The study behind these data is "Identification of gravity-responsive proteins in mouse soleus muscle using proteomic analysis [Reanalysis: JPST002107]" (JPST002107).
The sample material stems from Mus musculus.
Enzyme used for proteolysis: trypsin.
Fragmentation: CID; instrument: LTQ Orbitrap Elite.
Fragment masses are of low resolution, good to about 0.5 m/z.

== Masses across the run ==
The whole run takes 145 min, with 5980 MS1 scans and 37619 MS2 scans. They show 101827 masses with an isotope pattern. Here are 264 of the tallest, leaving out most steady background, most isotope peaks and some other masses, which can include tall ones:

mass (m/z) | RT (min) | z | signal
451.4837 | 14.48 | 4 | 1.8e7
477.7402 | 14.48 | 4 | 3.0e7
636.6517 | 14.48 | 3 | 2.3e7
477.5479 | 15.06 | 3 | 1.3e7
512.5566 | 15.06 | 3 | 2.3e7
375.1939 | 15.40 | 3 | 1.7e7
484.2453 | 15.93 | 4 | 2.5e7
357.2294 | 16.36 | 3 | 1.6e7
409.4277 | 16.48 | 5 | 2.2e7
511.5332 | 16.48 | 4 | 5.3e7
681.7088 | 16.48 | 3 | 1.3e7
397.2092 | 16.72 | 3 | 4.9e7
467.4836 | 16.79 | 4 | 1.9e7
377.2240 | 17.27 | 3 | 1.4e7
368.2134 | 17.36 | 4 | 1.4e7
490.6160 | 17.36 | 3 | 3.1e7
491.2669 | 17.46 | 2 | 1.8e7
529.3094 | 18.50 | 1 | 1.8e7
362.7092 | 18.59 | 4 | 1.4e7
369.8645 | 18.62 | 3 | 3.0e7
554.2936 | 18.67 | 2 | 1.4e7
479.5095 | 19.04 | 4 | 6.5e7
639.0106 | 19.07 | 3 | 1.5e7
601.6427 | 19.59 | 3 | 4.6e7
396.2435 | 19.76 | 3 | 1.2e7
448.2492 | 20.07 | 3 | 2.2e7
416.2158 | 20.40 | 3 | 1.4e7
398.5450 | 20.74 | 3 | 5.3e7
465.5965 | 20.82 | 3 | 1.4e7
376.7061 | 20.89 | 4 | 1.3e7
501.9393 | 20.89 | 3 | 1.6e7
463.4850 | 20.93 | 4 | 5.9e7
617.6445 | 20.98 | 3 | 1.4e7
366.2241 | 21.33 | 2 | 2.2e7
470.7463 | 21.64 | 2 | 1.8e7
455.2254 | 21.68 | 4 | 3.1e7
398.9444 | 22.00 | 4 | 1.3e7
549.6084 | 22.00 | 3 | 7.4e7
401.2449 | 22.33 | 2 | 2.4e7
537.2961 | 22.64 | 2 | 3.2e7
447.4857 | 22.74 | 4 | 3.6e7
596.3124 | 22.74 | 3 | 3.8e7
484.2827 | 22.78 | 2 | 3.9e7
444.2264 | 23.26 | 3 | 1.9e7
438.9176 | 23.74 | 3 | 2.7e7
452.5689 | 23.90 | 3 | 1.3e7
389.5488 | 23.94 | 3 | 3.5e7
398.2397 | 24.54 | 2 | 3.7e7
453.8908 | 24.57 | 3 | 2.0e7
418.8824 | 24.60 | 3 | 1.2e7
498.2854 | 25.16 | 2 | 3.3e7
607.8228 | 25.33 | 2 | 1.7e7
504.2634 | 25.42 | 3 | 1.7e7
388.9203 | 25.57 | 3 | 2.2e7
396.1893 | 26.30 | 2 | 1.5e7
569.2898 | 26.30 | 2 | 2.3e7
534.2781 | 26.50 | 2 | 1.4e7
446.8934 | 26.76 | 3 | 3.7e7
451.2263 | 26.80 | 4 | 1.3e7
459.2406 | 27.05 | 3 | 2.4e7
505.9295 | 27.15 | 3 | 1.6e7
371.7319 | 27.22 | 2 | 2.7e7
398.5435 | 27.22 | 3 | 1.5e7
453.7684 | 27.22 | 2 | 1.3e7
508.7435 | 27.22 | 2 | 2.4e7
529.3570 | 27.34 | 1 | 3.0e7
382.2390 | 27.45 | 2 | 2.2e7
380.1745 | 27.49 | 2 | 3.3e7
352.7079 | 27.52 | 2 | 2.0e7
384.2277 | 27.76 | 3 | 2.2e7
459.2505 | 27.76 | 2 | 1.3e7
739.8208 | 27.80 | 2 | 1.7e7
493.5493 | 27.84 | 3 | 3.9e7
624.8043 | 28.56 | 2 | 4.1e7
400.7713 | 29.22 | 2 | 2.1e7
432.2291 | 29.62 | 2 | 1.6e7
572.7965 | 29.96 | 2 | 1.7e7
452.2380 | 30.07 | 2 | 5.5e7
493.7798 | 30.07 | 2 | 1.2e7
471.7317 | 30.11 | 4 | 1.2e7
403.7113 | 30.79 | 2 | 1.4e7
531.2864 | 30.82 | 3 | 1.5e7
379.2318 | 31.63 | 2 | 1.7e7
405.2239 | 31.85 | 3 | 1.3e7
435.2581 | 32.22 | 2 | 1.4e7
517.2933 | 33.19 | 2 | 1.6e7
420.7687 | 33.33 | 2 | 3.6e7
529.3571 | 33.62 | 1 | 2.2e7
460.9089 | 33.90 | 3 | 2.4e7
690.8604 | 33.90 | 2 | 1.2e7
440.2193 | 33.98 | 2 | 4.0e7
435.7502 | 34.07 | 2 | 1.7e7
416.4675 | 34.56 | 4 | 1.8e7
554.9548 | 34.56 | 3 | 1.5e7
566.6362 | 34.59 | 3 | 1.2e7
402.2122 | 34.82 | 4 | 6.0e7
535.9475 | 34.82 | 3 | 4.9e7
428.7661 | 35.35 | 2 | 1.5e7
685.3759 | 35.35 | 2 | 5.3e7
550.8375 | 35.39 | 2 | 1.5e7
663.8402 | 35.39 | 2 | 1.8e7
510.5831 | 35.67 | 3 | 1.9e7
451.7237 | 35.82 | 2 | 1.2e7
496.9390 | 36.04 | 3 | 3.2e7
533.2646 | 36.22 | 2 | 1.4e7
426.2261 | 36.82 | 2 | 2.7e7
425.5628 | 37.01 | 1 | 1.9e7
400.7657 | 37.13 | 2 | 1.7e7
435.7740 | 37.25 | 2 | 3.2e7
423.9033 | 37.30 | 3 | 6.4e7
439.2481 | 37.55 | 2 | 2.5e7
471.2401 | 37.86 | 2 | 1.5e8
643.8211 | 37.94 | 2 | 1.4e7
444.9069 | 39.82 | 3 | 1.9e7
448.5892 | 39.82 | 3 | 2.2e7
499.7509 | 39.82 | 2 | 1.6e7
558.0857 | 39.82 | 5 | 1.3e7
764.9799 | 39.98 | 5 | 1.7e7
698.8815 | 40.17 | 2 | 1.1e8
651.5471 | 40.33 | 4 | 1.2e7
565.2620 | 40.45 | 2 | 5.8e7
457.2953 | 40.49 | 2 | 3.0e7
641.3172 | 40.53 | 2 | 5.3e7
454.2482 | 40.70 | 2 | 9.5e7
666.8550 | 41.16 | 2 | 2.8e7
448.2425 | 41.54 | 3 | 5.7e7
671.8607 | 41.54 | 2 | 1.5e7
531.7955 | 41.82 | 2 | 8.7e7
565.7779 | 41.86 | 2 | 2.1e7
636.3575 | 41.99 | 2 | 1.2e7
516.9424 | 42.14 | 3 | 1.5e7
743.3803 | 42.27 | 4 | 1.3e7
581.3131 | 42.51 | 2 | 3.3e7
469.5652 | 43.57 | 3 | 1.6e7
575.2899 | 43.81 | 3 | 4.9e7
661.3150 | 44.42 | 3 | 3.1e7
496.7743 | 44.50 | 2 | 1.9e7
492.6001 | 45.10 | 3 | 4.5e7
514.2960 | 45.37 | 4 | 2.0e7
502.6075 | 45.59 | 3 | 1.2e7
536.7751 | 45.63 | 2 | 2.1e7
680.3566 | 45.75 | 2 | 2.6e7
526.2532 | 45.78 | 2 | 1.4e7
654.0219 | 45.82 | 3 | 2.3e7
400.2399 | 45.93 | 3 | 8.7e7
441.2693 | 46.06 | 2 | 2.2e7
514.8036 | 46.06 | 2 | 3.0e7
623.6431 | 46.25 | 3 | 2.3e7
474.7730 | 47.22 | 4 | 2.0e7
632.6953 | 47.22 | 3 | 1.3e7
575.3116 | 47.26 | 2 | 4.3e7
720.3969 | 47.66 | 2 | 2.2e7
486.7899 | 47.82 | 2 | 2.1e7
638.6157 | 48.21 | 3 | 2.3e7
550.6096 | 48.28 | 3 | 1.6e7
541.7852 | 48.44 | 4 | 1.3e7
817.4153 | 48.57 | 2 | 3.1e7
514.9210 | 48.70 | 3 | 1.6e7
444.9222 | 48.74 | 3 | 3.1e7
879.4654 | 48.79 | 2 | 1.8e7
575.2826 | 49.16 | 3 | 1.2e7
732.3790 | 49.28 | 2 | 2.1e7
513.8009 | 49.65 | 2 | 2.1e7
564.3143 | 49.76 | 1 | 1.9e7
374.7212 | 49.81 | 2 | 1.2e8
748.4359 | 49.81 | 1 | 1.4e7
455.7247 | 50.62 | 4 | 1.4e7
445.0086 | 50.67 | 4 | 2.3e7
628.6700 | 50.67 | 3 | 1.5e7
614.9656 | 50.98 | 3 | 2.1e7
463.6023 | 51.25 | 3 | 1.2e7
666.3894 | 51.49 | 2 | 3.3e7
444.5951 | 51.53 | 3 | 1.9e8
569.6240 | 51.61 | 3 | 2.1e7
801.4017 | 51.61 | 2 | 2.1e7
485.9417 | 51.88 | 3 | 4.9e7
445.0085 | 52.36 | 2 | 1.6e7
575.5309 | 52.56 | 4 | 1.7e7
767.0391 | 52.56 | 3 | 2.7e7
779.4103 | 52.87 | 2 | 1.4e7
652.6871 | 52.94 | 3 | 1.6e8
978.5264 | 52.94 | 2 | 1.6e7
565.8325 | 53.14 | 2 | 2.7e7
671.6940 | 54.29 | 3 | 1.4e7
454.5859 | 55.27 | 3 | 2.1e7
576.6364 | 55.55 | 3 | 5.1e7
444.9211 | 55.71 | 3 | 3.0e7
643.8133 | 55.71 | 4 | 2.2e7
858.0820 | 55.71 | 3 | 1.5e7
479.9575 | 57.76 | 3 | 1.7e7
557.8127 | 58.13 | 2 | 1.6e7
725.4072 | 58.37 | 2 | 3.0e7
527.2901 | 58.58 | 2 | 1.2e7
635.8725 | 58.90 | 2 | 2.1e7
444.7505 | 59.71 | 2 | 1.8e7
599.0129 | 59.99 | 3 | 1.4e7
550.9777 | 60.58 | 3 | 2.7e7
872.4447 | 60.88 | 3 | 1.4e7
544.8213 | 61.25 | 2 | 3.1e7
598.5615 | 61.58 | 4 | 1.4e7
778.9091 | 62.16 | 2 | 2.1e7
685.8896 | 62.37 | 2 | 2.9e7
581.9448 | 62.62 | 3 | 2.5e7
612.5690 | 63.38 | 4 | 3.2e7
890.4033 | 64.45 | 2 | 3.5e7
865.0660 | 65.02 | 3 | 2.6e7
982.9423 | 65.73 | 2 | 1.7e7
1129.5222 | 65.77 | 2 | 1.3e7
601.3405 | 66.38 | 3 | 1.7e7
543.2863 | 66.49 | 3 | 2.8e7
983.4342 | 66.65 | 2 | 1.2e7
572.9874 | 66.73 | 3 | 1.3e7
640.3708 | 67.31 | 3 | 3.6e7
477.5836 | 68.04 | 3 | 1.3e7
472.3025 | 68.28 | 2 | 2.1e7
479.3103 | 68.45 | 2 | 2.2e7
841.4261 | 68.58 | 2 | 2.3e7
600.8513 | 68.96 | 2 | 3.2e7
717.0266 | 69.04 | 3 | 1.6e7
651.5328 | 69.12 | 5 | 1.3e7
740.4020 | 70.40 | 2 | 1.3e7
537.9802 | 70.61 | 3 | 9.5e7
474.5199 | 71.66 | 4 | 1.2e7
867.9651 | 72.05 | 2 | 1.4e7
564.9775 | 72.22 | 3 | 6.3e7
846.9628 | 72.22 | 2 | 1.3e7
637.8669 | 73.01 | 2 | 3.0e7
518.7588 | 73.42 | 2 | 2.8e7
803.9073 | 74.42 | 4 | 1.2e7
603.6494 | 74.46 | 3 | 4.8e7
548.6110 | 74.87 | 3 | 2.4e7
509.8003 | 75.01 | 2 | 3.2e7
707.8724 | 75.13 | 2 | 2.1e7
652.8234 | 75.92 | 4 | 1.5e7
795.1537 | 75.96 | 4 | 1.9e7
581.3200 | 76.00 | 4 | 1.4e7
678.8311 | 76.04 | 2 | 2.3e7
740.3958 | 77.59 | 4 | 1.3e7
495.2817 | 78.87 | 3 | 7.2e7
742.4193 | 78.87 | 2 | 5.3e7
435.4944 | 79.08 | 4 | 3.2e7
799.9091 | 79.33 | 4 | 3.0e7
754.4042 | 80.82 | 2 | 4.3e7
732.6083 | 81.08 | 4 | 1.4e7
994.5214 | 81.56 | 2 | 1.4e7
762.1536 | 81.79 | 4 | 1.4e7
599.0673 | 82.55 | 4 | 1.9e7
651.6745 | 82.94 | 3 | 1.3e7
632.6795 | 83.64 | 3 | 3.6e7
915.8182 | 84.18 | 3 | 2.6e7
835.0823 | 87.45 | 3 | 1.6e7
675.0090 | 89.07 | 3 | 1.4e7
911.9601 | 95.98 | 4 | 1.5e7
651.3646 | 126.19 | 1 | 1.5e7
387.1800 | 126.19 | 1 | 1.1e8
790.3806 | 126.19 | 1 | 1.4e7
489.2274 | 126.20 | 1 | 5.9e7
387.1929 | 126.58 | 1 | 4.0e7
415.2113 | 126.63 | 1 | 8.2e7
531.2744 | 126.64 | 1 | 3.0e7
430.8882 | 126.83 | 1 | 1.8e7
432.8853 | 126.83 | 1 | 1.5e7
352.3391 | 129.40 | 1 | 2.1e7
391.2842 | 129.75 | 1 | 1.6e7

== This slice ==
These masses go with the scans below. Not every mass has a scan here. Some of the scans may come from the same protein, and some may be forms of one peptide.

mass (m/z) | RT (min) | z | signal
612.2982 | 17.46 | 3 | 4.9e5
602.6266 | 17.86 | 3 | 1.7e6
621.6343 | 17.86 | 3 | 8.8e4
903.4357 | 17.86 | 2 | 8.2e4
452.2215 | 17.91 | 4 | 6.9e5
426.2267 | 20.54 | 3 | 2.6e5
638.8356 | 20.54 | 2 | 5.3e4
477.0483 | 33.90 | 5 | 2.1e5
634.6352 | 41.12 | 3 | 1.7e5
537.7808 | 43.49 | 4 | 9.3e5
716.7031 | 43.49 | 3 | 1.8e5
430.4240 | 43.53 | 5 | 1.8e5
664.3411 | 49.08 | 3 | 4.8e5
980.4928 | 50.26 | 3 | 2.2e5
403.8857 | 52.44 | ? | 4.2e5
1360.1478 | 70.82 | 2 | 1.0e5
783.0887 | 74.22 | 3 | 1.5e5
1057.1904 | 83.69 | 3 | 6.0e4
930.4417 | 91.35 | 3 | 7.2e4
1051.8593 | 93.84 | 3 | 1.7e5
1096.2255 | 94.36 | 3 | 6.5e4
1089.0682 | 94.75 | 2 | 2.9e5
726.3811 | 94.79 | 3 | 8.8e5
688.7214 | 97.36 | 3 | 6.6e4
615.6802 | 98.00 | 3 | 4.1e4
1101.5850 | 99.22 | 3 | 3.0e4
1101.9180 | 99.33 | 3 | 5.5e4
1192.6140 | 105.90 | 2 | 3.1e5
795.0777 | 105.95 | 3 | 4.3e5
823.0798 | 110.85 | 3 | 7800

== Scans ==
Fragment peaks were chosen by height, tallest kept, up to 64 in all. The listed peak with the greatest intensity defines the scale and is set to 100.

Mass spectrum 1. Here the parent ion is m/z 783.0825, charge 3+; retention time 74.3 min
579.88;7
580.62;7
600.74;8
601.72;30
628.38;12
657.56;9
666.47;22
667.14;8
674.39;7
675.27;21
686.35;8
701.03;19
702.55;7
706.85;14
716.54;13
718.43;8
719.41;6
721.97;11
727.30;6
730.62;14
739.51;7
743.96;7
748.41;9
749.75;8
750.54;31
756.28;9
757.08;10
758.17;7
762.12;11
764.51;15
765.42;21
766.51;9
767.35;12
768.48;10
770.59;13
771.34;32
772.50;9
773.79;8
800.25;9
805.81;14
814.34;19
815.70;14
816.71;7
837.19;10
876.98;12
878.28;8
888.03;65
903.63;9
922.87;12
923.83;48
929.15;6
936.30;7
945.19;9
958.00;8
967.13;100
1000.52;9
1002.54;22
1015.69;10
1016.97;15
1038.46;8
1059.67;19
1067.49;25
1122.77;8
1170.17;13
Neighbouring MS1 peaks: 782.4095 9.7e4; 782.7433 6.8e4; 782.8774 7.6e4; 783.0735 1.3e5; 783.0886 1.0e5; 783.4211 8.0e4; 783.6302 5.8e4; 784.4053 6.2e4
Suggested sequence: VNTN(+0.98)YRPGLPFSGQVLLVDEK
Assignment confidence: 15%
Alternatives: VN(+0.98)TNYRPGLPFSGQVLLVDEK 10%
Too few site-determining ions to place the modification firmly.
From: Pregnancy zone protein (Pzp, Q61838), if the peptide is right
Ions assigned (best match): 666.47: y12^2, 674.39: b12^2, 716.54: y6, 750.54: y20^3, 767.35: b14^2, 800.25: y15^2, 815.70: y7, 878.28: y16^2, 903.63: b8

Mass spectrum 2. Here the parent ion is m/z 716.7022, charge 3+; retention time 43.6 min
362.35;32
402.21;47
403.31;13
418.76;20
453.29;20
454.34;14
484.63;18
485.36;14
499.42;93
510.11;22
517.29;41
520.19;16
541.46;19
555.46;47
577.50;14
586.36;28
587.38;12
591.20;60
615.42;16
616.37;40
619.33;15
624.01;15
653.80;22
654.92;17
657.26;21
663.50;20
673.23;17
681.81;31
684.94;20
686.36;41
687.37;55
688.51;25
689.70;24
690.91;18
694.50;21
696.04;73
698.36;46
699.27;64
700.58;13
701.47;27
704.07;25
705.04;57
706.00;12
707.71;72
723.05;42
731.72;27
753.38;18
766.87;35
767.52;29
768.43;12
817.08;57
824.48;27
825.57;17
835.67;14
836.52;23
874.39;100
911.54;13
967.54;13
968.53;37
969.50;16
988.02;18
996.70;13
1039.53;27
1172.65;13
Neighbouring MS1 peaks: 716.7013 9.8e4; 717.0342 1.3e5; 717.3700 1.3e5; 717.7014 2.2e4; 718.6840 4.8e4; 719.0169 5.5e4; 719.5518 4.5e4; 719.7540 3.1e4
Suggested sequence: RINMAHLC(+57.02)IAGSHAVN(+0.98)GVAR
Assignment confidence: 98%
Alternatives: -
From: Glycogen phosphorylase, muscle form (Pygm, Q9WUB3)
Ions assigned: 362.35: b6^2, 402.21: y4, 403.31: y4 13C, 418.76: b7^2, 484.63: y10^2, 517.29: y5, 520.19: y11^2, 555.46: b9^2, 586.36: b5, 587.38: b5 13C, 591.20: b10^2, 616.37: y6, 619.33: b11^2, 653.80: b12-H2O^2, 687.37: y7, 688.51: y7 13C, 731.72: b13^2, 766.87: b14^2, 824.48: y8, 825.57: y8 13C, 836.52: b7, 911.54: y9, 968.53: y10, 969.50: y10 13C, 996.70: y19^2, 1039.53: y11

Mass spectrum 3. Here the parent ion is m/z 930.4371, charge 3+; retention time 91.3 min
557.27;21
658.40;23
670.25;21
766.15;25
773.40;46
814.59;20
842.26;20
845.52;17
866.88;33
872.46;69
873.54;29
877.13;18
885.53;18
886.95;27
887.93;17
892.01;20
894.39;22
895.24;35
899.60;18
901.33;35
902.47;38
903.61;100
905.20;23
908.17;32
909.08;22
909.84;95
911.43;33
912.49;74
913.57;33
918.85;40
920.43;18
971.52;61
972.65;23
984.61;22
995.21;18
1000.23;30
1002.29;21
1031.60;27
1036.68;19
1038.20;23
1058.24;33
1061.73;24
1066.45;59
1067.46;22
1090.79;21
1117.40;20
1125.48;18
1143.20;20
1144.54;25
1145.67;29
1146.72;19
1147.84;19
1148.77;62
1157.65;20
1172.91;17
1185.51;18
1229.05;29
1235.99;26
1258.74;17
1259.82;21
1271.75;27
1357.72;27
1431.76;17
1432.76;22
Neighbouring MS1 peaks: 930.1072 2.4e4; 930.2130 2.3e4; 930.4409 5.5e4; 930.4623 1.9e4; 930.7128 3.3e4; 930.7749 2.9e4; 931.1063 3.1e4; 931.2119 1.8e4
Suggested sequence: SRLEVSDDLEN(+0.98)VC(+57.02)NWVVDTC(+57.02)LHK
Assignment confidence: 65%
Alternatives: SRLEVSDDLENVC(+57.02)N(+0.98)WVVDTC(+57.02)LHK 30%
Too few site-determining ions to place the modification firmly.
From: Protein phosphatase 1B (Ppm1b, P36993)
Ions assigned (best match): 557.27: y4, 658.40: y5, 766.15: y12^2, 773.40: y6, 814.59: y13-H2O^2, 872.46: y7, 873.54: y7 13C, 902.47: b8, 909.84: b15^2, 971.52: y8, 972.65: y8 13C, 1000.23: b17-H2O^2, 1002.29: y16^2, 1066.45: b18^2, 1144.54: b10, 1157.65: y9, 1271.75: y10, 1431.76: y11

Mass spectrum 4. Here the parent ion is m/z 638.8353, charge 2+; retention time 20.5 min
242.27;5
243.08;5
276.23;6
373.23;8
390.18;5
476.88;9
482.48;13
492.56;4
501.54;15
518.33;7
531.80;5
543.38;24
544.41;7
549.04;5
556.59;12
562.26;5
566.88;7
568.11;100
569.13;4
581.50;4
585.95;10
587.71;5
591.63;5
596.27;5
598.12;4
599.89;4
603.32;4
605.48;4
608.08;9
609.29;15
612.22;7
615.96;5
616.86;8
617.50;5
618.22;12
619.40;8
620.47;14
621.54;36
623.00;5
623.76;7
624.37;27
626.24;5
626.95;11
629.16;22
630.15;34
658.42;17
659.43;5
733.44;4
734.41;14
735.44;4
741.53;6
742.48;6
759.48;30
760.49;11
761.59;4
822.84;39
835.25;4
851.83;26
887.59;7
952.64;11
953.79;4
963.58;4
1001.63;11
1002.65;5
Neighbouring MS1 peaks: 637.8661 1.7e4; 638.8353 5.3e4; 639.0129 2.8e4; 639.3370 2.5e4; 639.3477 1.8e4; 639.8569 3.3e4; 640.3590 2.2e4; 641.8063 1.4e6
Suggested sequence: FQNKTN(+0.98)GITPR
Assignment confidence: 98%
Alternatives: -
From: Glycogen phosphorylase, muscle form (Pygm, Q9WUB3) (or a close relative)
Ions assigned: 276.23: b2, 390.18: b3, 501.54: y9^2, 518.33: b4, 543.38: y5, 544.41: y5 13C, 556.59: y10-H2O^2, 619.40: b5, 630.15: precursor-H2O^2, 658.42: y6, 659.43: y6 13C, 734.41: b6, 735.44: b6 13C, 741.53: y7-H2O, 742.48: y7-NH3, 759.48: y7, 760.49: y7 13C, 1001.63: y9, 1002.65: y9 13C

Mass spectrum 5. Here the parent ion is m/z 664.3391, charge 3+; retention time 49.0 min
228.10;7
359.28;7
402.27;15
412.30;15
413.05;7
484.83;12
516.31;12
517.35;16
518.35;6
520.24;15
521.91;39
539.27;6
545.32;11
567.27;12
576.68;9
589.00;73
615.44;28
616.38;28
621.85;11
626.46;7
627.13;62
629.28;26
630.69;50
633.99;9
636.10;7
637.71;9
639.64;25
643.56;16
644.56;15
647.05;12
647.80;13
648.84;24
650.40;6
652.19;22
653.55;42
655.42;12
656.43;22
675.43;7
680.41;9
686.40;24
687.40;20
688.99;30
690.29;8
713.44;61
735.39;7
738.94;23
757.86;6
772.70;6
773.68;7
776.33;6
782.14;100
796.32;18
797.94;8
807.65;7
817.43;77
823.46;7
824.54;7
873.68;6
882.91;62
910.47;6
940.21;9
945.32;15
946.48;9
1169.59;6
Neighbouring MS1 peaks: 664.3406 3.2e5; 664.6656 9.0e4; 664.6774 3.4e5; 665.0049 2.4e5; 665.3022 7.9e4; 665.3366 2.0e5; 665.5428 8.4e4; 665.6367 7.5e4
Against scan 2, the neutral mass is about 157.09 Da lighter. Shared peaks include that scan's y4 and y11^2. Moved by the same mass, divided by the ion's charge: scan 2's b13^2 to 653.55 (b12^2 here).
Suggested sequence: INMAHLC(+57.02)IAGSHAVNGVAR
Assignment confidence: 99%
Alternatives: -
From: Glycogen phosphorylase, muscle form (Pygm, Q9WUB3)
Ions assigned: 359.28: b3, 402.27: y4, 412.30: b4-H2O or y8^2, 413.05: b4-NH3, 516.31: y5, 520.24: y11^2, 545.32: y16^3, 567.27: b5, 589.00: y17^3, 615.44: y6, 627.13: y18^3, 653.55: b12^2, 656.43: y13^2, 680.41: b6, 686.40: y7, 688.99: b13^2, 823.46: y8, 882.91: y17^2, 910.47: y9

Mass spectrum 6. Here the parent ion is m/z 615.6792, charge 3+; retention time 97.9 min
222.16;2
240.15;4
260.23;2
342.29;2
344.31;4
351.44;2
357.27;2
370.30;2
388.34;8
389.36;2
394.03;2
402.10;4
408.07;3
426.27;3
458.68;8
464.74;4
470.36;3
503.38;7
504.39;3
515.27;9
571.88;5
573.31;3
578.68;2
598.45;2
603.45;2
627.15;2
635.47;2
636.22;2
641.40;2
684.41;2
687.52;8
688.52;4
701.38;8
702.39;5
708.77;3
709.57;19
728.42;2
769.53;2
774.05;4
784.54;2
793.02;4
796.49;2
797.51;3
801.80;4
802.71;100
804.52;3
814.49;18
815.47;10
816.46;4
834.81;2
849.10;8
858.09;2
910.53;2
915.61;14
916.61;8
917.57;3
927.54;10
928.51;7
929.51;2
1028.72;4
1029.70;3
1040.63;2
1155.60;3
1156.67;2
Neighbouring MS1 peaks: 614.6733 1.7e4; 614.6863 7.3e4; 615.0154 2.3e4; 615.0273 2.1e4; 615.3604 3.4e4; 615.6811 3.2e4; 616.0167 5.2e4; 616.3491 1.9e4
Suggested sequence: YSIHTTVINNISLITR
Assignment confidence: 65%
Alternatives: DVKTNMNLIEIKNALK via the M+1 peak 5%
Different peptides fit this precursor.
From: Adhesion G protein-coupled receptor F5 (Adgrf5, G5E8Q8), if the peptide is right
Ions assigned (best match): 515.27: b9^2, 571.88: y10^2, 802.71: b7, 915.61: b8, 916.61: b8 13C

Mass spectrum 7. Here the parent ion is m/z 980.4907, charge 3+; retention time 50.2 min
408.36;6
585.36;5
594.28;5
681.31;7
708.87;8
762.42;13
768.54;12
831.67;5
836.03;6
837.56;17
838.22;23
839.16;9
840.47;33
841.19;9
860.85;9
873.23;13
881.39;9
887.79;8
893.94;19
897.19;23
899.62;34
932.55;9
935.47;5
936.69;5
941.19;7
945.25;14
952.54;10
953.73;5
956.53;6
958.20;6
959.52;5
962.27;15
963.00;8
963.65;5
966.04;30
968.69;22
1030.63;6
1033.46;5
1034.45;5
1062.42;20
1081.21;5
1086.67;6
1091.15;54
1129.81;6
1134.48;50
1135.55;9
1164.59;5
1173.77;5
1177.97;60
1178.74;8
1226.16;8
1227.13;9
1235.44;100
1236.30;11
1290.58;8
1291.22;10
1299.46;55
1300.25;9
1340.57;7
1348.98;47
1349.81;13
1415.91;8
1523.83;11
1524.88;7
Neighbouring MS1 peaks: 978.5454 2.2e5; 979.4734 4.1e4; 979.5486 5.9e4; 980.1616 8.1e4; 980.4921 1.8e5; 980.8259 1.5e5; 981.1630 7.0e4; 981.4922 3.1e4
Suggested sequence: IEVQDSSGGTTALRPSASTQ(+0.98)ALSSSVSSSK
Assignment confidence: 75%
Alternatives: -
From: DNA damage-binding protein 1 (Ddb1, Q3U1J4), if the peptide is right
Ions assigned: 408.36: y4, 585.36: b5, 594.28: y6, 681.31: y7, 768.54: y8, 836.03: b17^2, 841.19: y17^2, 873.23: b9, 881.39: y9, 935.47: y10-NH3, 952.54: y10, 953.73: y10 13C, 956.53: b10-H2O, 1062.42: y22^2, 1086.67: b22^2, 1091.15: y23^2, 1134.48: y24^2, 1173.77: b24^2, 1177.97: y25^2, 1235.44: y26^2, 1299.46: y27^2, 1348.98: y28^2, 1415.91: b14

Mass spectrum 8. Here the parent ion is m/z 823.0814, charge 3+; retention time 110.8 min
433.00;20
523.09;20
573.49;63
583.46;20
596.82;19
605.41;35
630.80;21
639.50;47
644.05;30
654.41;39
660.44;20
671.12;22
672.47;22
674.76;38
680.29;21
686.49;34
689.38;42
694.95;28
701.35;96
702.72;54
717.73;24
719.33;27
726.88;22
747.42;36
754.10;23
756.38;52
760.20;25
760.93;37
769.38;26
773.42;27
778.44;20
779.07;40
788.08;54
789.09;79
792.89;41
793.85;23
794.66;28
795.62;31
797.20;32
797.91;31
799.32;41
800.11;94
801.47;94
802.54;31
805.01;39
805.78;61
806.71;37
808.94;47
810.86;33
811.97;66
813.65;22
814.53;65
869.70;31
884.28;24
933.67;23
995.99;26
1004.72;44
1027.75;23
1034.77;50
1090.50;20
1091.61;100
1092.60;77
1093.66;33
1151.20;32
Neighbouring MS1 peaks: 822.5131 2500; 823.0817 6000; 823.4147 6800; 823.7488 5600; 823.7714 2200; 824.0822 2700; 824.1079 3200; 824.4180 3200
Suggested sequence: APN(+0.98)DFNLKDFNVGGYIQAVLDR
Assignment confidence: 70%
Alternatives: APNDFN(+0.98)LKDFNVGGYIQAVLDR 15%
Too few site-determining ions to place the modification firmly.
From: Glycogen phosphorylase, muscle form (Pygm, Q9WUB3), if the peptide is right
Ions assigned (best match): 573.49: y5, 639.50: b11^2, 660.44: b6, 701.35: y6, 717.73: b13^2 or y13-H2O^2, 726.88: y13^2, 773.42: b7, 814.53: y7, 884.28: b16^2, 1034.77: y9, 1091.61: y10

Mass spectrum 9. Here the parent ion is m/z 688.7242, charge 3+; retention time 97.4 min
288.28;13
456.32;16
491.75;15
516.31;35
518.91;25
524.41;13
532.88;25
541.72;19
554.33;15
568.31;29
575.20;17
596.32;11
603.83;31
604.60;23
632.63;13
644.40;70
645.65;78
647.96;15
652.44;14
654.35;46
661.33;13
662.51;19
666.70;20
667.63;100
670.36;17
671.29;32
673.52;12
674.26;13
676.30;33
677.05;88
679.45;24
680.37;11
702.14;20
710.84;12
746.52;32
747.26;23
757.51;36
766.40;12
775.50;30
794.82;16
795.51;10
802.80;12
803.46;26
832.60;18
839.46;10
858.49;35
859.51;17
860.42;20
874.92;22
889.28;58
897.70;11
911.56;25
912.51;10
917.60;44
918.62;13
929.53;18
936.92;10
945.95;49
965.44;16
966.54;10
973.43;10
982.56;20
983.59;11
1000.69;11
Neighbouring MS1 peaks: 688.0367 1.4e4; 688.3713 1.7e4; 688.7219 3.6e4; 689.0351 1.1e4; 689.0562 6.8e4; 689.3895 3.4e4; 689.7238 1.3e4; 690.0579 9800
Suggested sequence: (+57.02)-LKQEYFVVAATLQDIIR
Assignment confidence: 50%
Alternatives: LK(+57.02)QEYFVVAATLQDIIR 20%
Too few site-determining ions to place the modification firmly.
From: Glycogen phosphorylase, muscle form (Pygm, Q9WUB3) (or a close relative), if the peptide is right
Ions assigned (best match): 288.28: y2, 516.31: y4, 532.88: b8^2, 568.31: b9^2, 603.83: b10^2, 644.40: y5, 654.35: b11^2, 673.52: y12^2, 710.84: b12^2, 757.51: y6, 832.60: b14^2, 858.49: y7, 859.51: y7 13C, 889.28: b15^2, 929.53: y8, 945.95: b16^2, 965.44: b7, 966.54: b7 13C, 1000.69: y9

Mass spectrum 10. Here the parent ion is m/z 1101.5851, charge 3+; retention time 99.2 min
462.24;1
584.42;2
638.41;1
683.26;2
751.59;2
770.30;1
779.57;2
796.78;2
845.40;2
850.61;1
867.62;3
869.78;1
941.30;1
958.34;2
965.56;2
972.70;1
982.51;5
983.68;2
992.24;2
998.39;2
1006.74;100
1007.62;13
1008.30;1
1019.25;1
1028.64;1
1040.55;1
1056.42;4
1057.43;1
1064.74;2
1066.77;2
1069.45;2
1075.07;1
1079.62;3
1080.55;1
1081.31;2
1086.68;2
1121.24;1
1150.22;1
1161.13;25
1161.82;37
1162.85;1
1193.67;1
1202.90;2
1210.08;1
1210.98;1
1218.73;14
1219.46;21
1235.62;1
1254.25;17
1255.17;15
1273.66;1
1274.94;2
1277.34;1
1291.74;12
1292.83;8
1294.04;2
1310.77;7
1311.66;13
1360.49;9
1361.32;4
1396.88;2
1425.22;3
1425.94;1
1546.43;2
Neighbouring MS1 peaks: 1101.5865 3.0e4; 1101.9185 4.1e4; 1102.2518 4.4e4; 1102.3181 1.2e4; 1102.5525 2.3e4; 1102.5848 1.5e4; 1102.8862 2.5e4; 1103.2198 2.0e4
Suggested sequence: LVNQEVLADPLVPPQLTIKDFYMTDSISR
Assignment confidence: 90%
Alternatives: -
From: NADH-ubiquinone oxidoreductase 75 kDa subunit, mitochondrial (Ndufs1, Q91VD9)
Ions assigned: 584.42: b5, 867.62: b8, 958.34: y16^2, 965.56: b9-NH3, 982.51: b9, 983.68: b9 13C, 1006.74: y17^2, 1056.42: y18^2, 1079.62: b10, 1080.55: b10 13C, 1161.13: y20^2, 1218.73: y21^2, 1254.25: y22^2, 1274.94: b12-NH3, 1291.74: b12, 1292.83: b12 13C, 1310.77: y23^2, 1360.49: y24^2, 1425.22: y25^2

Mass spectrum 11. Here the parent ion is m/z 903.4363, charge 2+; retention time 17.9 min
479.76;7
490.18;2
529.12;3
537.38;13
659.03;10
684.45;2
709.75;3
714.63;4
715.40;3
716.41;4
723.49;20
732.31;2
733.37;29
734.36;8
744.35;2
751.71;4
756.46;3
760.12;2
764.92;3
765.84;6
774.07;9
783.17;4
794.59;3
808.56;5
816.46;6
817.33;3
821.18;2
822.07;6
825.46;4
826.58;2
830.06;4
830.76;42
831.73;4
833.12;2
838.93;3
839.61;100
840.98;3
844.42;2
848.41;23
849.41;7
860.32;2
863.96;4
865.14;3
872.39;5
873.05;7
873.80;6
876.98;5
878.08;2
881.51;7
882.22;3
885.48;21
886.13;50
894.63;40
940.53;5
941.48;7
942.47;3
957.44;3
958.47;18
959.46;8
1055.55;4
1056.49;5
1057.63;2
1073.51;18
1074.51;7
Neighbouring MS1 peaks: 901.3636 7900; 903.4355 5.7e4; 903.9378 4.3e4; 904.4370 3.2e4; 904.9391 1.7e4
Suggested sequence: RGETSGRVDDNEETIK
Assignment confidence: 99%
Alternatives: -
From: Adenylate kinase isoenzyme 1 (Ak1, Q9R0Y5)
Ions assigned: 490.18: y4, 537.38: b10^2, 659.03: b12^2, 723.49: b13^2 or y13-H2O^2, 733.37: y6, 734.36: y6 13C, 744.35: b7, 774.07: b14^2, 830.76: b15^2, 848.41: y7, 849.41: y7 13C, 894.63: precursor-H2O^2, 940.53: b9-H2O, 941.48: b9-NH3, 942.47: b9-NH3 13C, 958.47: b9, 959.46: b9 13C, 1055.55: b10-H2O, 1056.49: b10-NH3, 1057.63: b10-NH3 13C, 1073.51: b10, 1074.51: b10 13C

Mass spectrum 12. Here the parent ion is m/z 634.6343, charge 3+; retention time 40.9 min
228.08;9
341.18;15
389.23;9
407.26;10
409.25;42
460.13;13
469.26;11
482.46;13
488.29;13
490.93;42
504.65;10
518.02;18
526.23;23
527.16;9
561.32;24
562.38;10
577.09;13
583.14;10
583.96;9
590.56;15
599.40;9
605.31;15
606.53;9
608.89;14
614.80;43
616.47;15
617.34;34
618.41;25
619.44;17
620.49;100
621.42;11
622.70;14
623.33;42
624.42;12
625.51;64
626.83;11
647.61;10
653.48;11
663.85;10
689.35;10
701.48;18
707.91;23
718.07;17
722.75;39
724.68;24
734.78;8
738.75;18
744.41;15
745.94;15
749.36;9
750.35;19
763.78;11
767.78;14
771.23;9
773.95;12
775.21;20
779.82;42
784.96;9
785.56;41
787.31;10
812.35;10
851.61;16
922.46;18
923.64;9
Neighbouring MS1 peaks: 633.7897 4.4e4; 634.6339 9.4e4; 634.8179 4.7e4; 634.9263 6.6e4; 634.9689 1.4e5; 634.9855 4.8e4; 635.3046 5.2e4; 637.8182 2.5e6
Suggested sequence: HAHGDQYK(+43.01)ATDFVVDR
Assignment confidence: 30%
Alternatives: (+43.01)-HAHGDQYKATDFVVDR 5%
Too few site-determining ions to place the modification firmly.
From: Isocitrate dehydrogenase [NADP], mitochondrial (Idh2, P54071), if the peptide is right
Ions assigned (best match): 389.23: y3, 488.29: y4, 490.93: b8^2, 526.23: b9^2, 625.51: b11-H2O^2, 707.91: b12^2, 750.35: y6 or y12^2, 851.61: y7, 922.46: y8, 923.64: y8 13C

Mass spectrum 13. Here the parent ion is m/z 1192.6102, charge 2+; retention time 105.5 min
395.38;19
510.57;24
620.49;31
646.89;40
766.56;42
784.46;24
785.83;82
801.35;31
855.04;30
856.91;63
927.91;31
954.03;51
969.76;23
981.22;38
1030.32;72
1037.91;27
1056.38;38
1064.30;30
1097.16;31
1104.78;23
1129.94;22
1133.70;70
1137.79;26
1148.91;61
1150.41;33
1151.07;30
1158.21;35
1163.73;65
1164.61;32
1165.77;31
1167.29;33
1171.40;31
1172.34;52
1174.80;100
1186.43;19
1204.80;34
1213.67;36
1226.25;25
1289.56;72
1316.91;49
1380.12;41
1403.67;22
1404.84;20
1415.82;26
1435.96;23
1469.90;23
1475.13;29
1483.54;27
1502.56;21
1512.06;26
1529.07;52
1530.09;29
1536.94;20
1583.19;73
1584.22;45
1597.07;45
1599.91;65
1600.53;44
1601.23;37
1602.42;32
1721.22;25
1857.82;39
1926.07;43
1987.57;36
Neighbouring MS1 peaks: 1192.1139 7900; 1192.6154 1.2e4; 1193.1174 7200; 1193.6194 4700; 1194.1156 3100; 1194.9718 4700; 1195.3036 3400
Suggested sequence: unidentified

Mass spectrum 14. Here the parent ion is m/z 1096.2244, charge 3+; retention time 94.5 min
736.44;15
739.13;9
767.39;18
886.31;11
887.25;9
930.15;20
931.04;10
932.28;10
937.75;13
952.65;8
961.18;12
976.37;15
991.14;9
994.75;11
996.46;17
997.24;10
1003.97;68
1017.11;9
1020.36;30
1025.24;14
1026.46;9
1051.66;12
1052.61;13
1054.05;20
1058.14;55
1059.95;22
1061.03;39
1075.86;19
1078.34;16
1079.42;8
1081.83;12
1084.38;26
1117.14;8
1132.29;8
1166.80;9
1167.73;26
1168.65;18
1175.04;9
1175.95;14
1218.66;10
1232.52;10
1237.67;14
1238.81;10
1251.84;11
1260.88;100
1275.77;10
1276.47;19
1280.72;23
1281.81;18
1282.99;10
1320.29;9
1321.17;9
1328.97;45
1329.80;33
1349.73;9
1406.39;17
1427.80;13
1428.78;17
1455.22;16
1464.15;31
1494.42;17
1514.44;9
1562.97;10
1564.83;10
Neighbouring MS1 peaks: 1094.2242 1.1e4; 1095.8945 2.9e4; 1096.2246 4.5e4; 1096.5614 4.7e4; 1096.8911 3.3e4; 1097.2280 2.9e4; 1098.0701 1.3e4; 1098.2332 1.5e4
Suggested sequence: DLAGC(+57.02)IHGLSNVKLN(+0.98)EHFLNTTDFLDTIK
Assignment confidence: 30%
Alternatives: DLAGC(+57.02)IHGLSNVKLNEHFLN(+0.98)TTDFLDTIK 20%; DLAGC(+57.02)IHGLSNVKLNEHFLNTTDFLDTIK via the M+1 peak 20%; DLAGC(+57.02)IHGLSN(+0.98)VKLNEHFLNTTDFLDTIK 15%
From: Isocitrate dehydrogenase [NADP], mitochondrial (Idh2, P54071)
Ions assigned (best match): 736.44: y6, 767.39: b7, 952.65: y8 or y16-H2O^2, 1003.97: b18^2, 1020.36: y27^3, 1058.14: y28^3, 1132.29: y19^2, 1167.73: y10, 1168.65: y10 13C, 1175.95: y20^2, 1218.66: b22^2, 1232.52: y21^2, 1237.67: b12, 1238.81: b12 13C, 1260.88: y22^2, 1276.47: b23^2, 1280.72: y11, 1281.81: y11 13C, 1328.97: y23^2, 1349.73: b24^2, 1406.39: b25^2, 1427.80: y12, 1464.15: b26^2, 1494.42: y26^2, 1514.44: b27^2, 1564.83: y13

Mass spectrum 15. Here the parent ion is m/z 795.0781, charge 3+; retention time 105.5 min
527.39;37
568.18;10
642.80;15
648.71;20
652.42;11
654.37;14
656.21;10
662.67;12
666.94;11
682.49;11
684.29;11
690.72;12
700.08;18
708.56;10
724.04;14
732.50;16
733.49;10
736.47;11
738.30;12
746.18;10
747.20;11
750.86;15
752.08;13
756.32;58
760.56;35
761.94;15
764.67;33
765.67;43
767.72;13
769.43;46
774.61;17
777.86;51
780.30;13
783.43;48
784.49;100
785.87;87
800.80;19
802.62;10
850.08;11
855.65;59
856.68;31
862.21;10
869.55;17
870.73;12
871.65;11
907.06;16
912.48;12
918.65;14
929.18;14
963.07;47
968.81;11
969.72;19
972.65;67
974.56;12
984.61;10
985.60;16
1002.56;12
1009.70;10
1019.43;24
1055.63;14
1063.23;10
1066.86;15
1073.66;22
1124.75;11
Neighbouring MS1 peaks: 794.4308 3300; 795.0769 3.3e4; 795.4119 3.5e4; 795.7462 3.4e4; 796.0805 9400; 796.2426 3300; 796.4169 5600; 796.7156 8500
Suggested sequence: ALNVEPDGTGLTC(+57.02)SLAPNILSQL
Assignment confidence: 60%
Alternatives: -
From: Peroxiredoxin-5, mitochondrial (Prdx5, P99029), if the peptide is right
Ions assigned: 527.39: b5, 708.56: b14^2, 784.49: y7, 800.80: b16^2, 855.65: y8, 856.68: y8 13C, 968.81: y9, 1019.43: b20^2, 1055.63: y10

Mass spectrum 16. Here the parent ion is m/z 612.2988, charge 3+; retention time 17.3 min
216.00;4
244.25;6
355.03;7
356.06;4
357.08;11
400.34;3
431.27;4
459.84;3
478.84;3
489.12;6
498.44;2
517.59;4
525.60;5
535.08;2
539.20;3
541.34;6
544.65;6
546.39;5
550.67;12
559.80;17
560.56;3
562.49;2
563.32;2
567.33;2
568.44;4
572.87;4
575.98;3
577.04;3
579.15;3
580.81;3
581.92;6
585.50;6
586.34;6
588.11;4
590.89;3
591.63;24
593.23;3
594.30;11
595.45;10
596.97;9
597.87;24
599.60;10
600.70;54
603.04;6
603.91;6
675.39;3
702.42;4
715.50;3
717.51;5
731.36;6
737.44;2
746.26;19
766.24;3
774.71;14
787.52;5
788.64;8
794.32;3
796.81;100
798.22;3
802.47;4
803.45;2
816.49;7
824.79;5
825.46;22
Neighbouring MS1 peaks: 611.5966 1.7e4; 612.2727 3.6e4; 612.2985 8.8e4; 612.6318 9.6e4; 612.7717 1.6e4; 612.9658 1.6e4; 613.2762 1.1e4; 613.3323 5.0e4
Suggested sequence: not identified

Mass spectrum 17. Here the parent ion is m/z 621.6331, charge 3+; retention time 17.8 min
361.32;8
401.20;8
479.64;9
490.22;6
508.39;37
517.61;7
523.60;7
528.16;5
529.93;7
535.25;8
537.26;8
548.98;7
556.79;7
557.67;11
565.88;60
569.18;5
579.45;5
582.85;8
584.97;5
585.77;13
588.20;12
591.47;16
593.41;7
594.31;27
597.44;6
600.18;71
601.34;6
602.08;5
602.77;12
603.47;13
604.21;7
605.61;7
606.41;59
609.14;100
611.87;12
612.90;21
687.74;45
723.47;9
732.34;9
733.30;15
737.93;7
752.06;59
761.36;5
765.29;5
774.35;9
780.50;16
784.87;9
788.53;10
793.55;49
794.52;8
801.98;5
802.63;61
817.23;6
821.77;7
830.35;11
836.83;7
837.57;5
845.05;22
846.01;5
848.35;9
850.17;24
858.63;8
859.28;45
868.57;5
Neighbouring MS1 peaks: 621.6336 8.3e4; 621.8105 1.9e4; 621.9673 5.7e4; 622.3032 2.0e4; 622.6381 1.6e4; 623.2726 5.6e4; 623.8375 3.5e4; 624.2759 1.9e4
Relative to scan 11, this peptide measures about 57.02 Da heavier. The peaks in common include scan 11's y4, y6 and y7. Moved by the same mass, divided by the ion's charge: scan 11's b10^2 to 565.88, b12^2 to 687.74, b14^2 to 802.63, b15^2 to 859.28.
Suggested sequence: (+57.02)-RGETSGRVDDNEETIK
Assignment confidence: 55%
Alternatives: RGE(+57.02)TSGRVDDNEETIK 10%
Too few site-determining ions to place the modification firmly.
From: Adenylate kinase isoenzyme 1 (Ak1, Q9R0Y5), if the peptide is right
Ions assigned (best match): 361.32: y3, 490.22: y4, 508.39: b9^2, 565.88: b10^2, 588.20: b5, 687.74: b12^2, 732.34: y13^2, 733.30: y6, 752.06: b13^2, 793.55: b14-H2O^2, 802.63: b14^2, 830.35: y7-H2O, 848.35: y7, 859.28: b15^2

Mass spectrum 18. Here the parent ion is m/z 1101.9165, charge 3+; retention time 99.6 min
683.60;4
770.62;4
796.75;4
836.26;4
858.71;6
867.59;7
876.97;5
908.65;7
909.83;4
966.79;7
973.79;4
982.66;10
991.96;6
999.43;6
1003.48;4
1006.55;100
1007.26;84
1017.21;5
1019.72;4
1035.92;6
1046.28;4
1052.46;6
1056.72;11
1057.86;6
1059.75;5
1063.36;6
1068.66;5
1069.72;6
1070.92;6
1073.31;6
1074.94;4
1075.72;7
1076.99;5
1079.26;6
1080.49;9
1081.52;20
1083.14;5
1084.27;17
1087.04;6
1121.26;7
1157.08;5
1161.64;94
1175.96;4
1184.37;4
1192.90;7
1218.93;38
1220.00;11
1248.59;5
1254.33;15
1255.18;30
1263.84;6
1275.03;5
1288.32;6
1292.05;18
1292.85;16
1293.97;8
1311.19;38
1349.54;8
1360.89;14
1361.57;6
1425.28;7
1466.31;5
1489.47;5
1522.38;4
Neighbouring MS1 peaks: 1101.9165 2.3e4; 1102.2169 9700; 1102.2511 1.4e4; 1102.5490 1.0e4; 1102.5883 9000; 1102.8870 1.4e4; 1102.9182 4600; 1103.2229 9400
Against scan 10, the neutral mass is about 0.99 Da heavier. The peaks in common include scan 10's b8, b9, b12, y18^2, y21^2 and y23^2.
Suggested sequence: LVNQEVLADPLVPPQ(+0.98)LTIKDFYMTDSISR
Assignment confidence: 65%
Alternatives: -
From: NADH-ubiquinone oxidoreductase 75 kDa subunit, mitochondrial (Ndufs1, Q91VD9), if the peptide is right
Ions assigned: 683.60: b6, 796.75: b7, 867.59: b8, 982.66: b9, 1007.26: y17^2, 1035.92: b19^2, 1056.72: y18^2, 1084.27: b20-H2O^2, 1161.64: y20^2, 1192.90: b11, 1218.93: y21^2, 1292.05: b12, 1292.85: b12 13C, 1311.19: y23^2, 1360.89: y24^2 or a13, 1489.47: y26^2

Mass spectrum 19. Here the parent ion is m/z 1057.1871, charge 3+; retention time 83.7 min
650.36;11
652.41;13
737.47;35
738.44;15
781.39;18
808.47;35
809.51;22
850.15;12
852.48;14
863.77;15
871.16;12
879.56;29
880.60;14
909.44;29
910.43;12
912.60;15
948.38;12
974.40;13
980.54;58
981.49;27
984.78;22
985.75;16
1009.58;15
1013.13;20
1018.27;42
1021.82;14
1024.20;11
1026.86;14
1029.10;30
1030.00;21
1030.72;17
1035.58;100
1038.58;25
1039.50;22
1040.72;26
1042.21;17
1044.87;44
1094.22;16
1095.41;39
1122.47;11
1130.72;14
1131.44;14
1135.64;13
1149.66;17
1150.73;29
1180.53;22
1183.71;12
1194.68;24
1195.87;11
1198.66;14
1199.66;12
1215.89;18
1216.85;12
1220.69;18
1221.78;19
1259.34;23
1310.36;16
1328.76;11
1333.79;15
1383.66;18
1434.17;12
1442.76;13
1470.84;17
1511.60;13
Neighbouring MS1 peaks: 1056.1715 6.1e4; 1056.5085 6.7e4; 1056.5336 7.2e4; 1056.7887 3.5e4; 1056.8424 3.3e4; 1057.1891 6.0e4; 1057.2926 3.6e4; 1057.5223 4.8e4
Suggested sequence: QGEEFEQKIGQPTLLLYVDAGAETM(+15.99)TQR via the M+1 peak
Assignment confidence: 30%
Alternatives: QGEEFEQ(+0.98)KIGQPTLLLYVDAGAETM(+15.99)TQR 20%; QGEEFEQKIGQ(+0.98)PTLLLYVDAGAETM(+15.99)TQR 20%; Q(+0.98)GEEFEQKIGQPTLLLYVDAGAETM(+15.99)TQR 15%
From: Adenylate kinase isoenzyme 1 (Ak1, Q9R0Y5)
Ions assigned (best match): 652.41: y5, 781.39: y6, 850.15: b15^2, 852.48: y7, 909.44: y8, 910.43: y8 13C, 980.54: y9, 981.49: y9 13C, 1040.72: y19^2, 1095.41: y10 or b19^2, 1130.72: b20^2, 1194.68: y11 or b22^2, 1259.34: b23^2, 1470.84: y13

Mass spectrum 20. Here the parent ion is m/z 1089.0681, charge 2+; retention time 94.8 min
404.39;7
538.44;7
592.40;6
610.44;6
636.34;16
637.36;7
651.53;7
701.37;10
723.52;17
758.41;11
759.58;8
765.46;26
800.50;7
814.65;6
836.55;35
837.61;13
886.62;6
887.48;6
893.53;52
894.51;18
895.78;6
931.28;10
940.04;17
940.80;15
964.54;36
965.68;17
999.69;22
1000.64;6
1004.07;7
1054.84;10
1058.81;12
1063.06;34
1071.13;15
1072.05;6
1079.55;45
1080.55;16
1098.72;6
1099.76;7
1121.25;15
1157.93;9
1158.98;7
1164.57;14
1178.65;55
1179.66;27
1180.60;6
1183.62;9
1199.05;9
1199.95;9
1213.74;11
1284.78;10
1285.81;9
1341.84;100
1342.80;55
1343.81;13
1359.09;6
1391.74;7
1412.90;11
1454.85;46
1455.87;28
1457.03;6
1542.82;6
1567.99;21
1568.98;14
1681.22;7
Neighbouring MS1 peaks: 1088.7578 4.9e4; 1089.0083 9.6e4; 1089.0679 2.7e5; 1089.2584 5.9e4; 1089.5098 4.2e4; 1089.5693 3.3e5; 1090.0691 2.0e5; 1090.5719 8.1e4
Suggested sequence: IGQPTLLLYVDAGAETMTQR
Assignment confidence: 99%
Alternatives: -
From: Adenylate kinase isoenzyme 1 (Ak1, Q9R0Y5)
Ions assigned: 404.39: y3, 592.40: b6-H2O, 610.44: b6, 636.34: y5, 637.36: y5 13C, 723.52: b7, 765.46: y6, 836.55: y7 or b8, 893.53: y8, 894.51: y8 13C, 931.28: y17-H2O^2, 940.04: y17^2, 964.54: y9, 965.68: y9 13C, 999.69: b9, 1000.64: b9 13C, 1004.07: y18^2, 1079.55: y10, 1080.55: y10 13C, 1098.72: b10, 1178.65: y11, 1179.66: y11 13C, 1213.74: b11, 1284.78: b12, 1285.81: b12 13C, 1341.84: b13 or y12, 1412.90: b14, 1454.85: y13, 1455.87: y13 13C, 1567.99: y14, 1568.98: y14 13C

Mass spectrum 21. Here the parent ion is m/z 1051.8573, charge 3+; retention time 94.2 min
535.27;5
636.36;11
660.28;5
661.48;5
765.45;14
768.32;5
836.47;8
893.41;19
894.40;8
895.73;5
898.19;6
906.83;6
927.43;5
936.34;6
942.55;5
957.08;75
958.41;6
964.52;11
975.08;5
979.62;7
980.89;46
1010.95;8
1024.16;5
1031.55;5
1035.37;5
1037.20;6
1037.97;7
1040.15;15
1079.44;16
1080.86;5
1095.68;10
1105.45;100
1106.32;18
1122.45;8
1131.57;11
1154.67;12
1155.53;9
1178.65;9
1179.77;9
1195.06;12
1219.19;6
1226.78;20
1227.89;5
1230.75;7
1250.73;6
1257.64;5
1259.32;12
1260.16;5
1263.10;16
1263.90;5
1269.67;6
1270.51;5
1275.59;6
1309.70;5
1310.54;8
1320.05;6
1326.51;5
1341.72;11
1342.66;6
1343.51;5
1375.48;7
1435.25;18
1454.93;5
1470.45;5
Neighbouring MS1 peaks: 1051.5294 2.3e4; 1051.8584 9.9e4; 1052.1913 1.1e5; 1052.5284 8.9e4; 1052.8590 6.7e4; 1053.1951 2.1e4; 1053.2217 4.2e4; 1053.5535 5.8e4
Suggested sequence: QGEEFEQKIGQPTLLLYVDAGAETMTQR via the M+1 peak
Assignment confidence: 35%
Alternatives: QGEEFEQKIGQ(+0.98)PTLLLYVDAGAETMTQR 25%; Q(+0.98)GEEFEQKIGQPTLLLYVDAGAETMTQR 15%; QGEEFEQ(+0.98)KIGQPTLLLYVDAGAETMTQR 10%
From: Adenylate kinase isoenzyme 1 (Ak1, Q9R0Y5)
Ions assigned (best match): 535.27: y4, 636.36: y5, 765.45: y6, 836.47: y7, 893.41: y8, 894.40: y8 13C, 906.83: b16^2, 958.41: b8-H2O, 964.52: y9, 1079.44: y10, 1178.65: y11, 1179.77: y11 13C, 1195.06: b22^2, 1257.64: b11-NH3, 1259.32: b23^2, 1309.70: b24^2, 1341.72: y12, 1342.66: y12 13C, 1375.48: b25^2

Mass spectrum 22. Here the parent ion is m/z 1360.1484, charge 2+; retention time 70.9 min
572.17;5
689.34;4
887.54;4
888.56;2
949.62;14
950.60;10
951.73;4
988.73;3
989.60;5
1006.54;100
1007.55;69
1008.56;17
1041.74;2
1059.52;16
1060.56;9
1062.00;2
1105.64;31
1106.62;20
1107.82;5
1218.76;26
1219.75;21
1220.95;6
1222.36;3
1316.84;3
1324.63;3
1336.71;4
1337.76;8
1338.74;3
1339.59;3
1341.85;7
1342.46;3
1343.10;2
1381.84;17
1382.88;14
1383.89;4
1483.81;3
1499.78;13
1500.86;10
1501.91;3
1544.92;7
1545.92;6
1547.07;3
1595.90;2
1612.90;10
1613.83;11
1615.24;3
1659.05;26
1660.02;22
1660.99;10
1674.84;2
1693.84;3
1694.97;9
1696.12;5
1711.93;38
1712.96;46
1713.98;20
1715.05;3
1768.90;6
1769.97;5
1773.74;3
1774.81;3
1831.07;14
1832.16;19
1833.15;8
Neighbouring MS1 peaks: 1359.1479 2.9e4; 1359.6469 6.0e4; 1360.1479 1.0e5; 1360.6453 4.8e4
Suggested sequence: AKVTGDEWGDNYYLVGPYTEQGVR via the M+2 peak
Assignment confidence: 99%
Alternatives: -
From: Glycogen [starch] synthase, muscle (Gys1, Q9Z1E4)
Ions assigned: 689.34: y6, 887.54: b8, 888.56: b8 13C, 949.62: y8, 950.60: y8 13C, 988.73: y9-H2O, 989.60: y9-NH3, 1006.54: y9, 1007.55: y9 13C, 1059.52: b10, 1060.56: b10 13C, 1105.64: y10, 1106.62: y10 13C, 1218.76: y11, 1219.75: y11 13C, 1336.71: b12, 1381.84: y12, 1382.88: y12 13C, 1499.78: b13, 1500.86: b13 13C, 1544.92: y13, 1545.92: y13 13C, 1595.90: b14-NH3, 1612.90: b14, 1613.83: b14 13C, 1659.05: y14, 1660.02: y14 13C, 1693.84: b15-H2O, 1694.97: b15-NH3, 1696.12: b15-NH3 13C, 1711.93: b15, 1712.96: b15 13C, 1768.90: b16, 1769.97: b16 13C, 1831.07: y16, 1832.16: y16 13C

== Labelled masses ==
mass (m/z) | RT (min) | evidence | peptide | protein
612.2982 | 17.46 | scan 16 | unknown | -
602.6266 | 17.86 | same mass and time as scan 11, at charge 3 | RGETSGRVDDNEETIK | Ak1
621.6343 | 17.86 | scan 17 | (+57.02)-RGETSGRVDDNEETIK (uncertain) | Ak1, if the peptide is right
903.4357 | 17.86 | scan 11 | RGETSGRVDDNEETIK | Ak1
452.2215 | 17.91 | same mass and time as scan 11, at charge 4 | RGETSGRVDDNEETIK | Ak1
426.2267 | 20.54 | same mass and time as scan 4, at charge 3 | FQNKTN(+0.98)GITPR | Pygm (or a close relative)
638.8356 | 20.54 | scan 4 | FQNKTN(+0.98)GITPR | Pygm (or a close relative)
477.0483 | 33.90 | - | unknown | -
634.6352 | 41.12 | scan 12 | HAHGDQYK(+43.01)ATDFVVDR (only a guess) | Idh2, if the peptide is right
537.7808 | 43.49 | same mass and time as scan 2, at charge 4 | RINMAHLC(+57.02)IAGSHAVN(+0.98)GVAR | Pygm
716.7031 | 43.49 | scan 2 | RINMAHLC(+57.02)IAGSHAVN(+0.98)GVAR | Pygm
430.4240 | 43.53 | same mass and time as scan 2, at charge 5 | RINMAHLC(+57.02)IAGSHAVN(+0.98)GVAR | Pygm
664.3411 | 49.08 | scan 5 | INMAHLC(+57.02)IAGSHAVNGVAR | Pygm
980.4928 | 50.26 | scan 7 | IEVQDSSGGTTALRPSASTQ(+0.98)ALSSSVSSSK (uncertain) | Ddb1, if the peptide is right
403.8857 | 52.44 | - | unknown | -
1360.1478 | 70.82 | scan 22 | AKVTGDEWGDNYYLVGPYTEQGVR via the M+2 peak | Gys1
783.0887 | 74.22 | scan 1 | VNTN(+0.98)YRPGLPFSGQVLLVDEK (only a guess) | Pzp, if the peptide is right
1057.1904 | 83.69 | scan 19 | QGEEFEQKIGQPTLLLYVDAGAETM(+15.99)TQR via the M+1 peak (modification uncertain) | Ak1
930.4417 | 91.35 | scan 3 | SRLEVSDDLEN(+0.98)VC(+57.02)NWVVDTC(+57.02)LHK (site uncertain) | Ppm1b
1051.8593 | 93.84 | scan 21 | QGEEFEQKIGQPTLLLYVDAGAETMTQR via the M+1 peak (modification uncertain) | Ak1
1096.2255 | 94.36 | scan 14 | DLAGC(+57.02)IHGLSNVKLN(+0.98)EHFLNTTDFLDTIK (modification uncertain) | Idh2
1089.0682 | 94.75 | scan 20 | IGQPTLLLYVDAGAETMTQR | Ak1
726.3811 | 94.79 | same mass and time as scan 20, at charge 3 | IGQPTLLLYVDAGAETMTQR | Ak1
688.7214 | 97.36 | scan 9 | (+57.02)-LKQEYFVVAATLQDIIR (only a guess) | Pygm (or a close relative), if the peptide is right
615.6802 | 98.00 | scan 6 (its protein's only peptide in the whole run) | YSIHTTVINNISLITR (uncertain) | Adgrf5, if the peptide is right (rests on one peptide)
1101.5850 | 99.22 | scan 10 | LVNQEVLADPLVPPQLTIKDFYMTDSISR | Ndufs1
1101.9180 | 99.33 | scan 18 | LVNQEVLADPLVPPQ(+0.98)LTIKDFYMTDSISR (uncertain) | Ndufs1, if the peptide is right
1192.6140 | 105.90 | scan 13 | unknown | -
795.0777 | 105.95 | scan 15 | ALNVEPDGTGLTC(+57.02)SLAPNILSQL (uncertain) | Prdx5, if the peptide is right
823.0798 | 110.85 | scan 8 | APN(+0.98)DFNLKDFNVGGYIQAVLDR (uncertain) | Pygm, if the peptide is right

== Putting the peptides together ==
- Scans 2, 4 and 5: 3 peptides of Glycogen phosphorylase, muscle form (Pygm, Q9WUB3). These scans cover residues 439-458 and 480-490 of its 842 residues. 1 of the peptides could also come from a close relative. Scans 8 and 9 may belong here too.
- Scans 11, 19, 20 and 21: 3 peptides of Adenylate kinase isoenzyme 1 (Ak1, Q9R0Y5). These scans cover residues 101-128 and 132-147 of its 194 residues. Scan 17 may belong here too.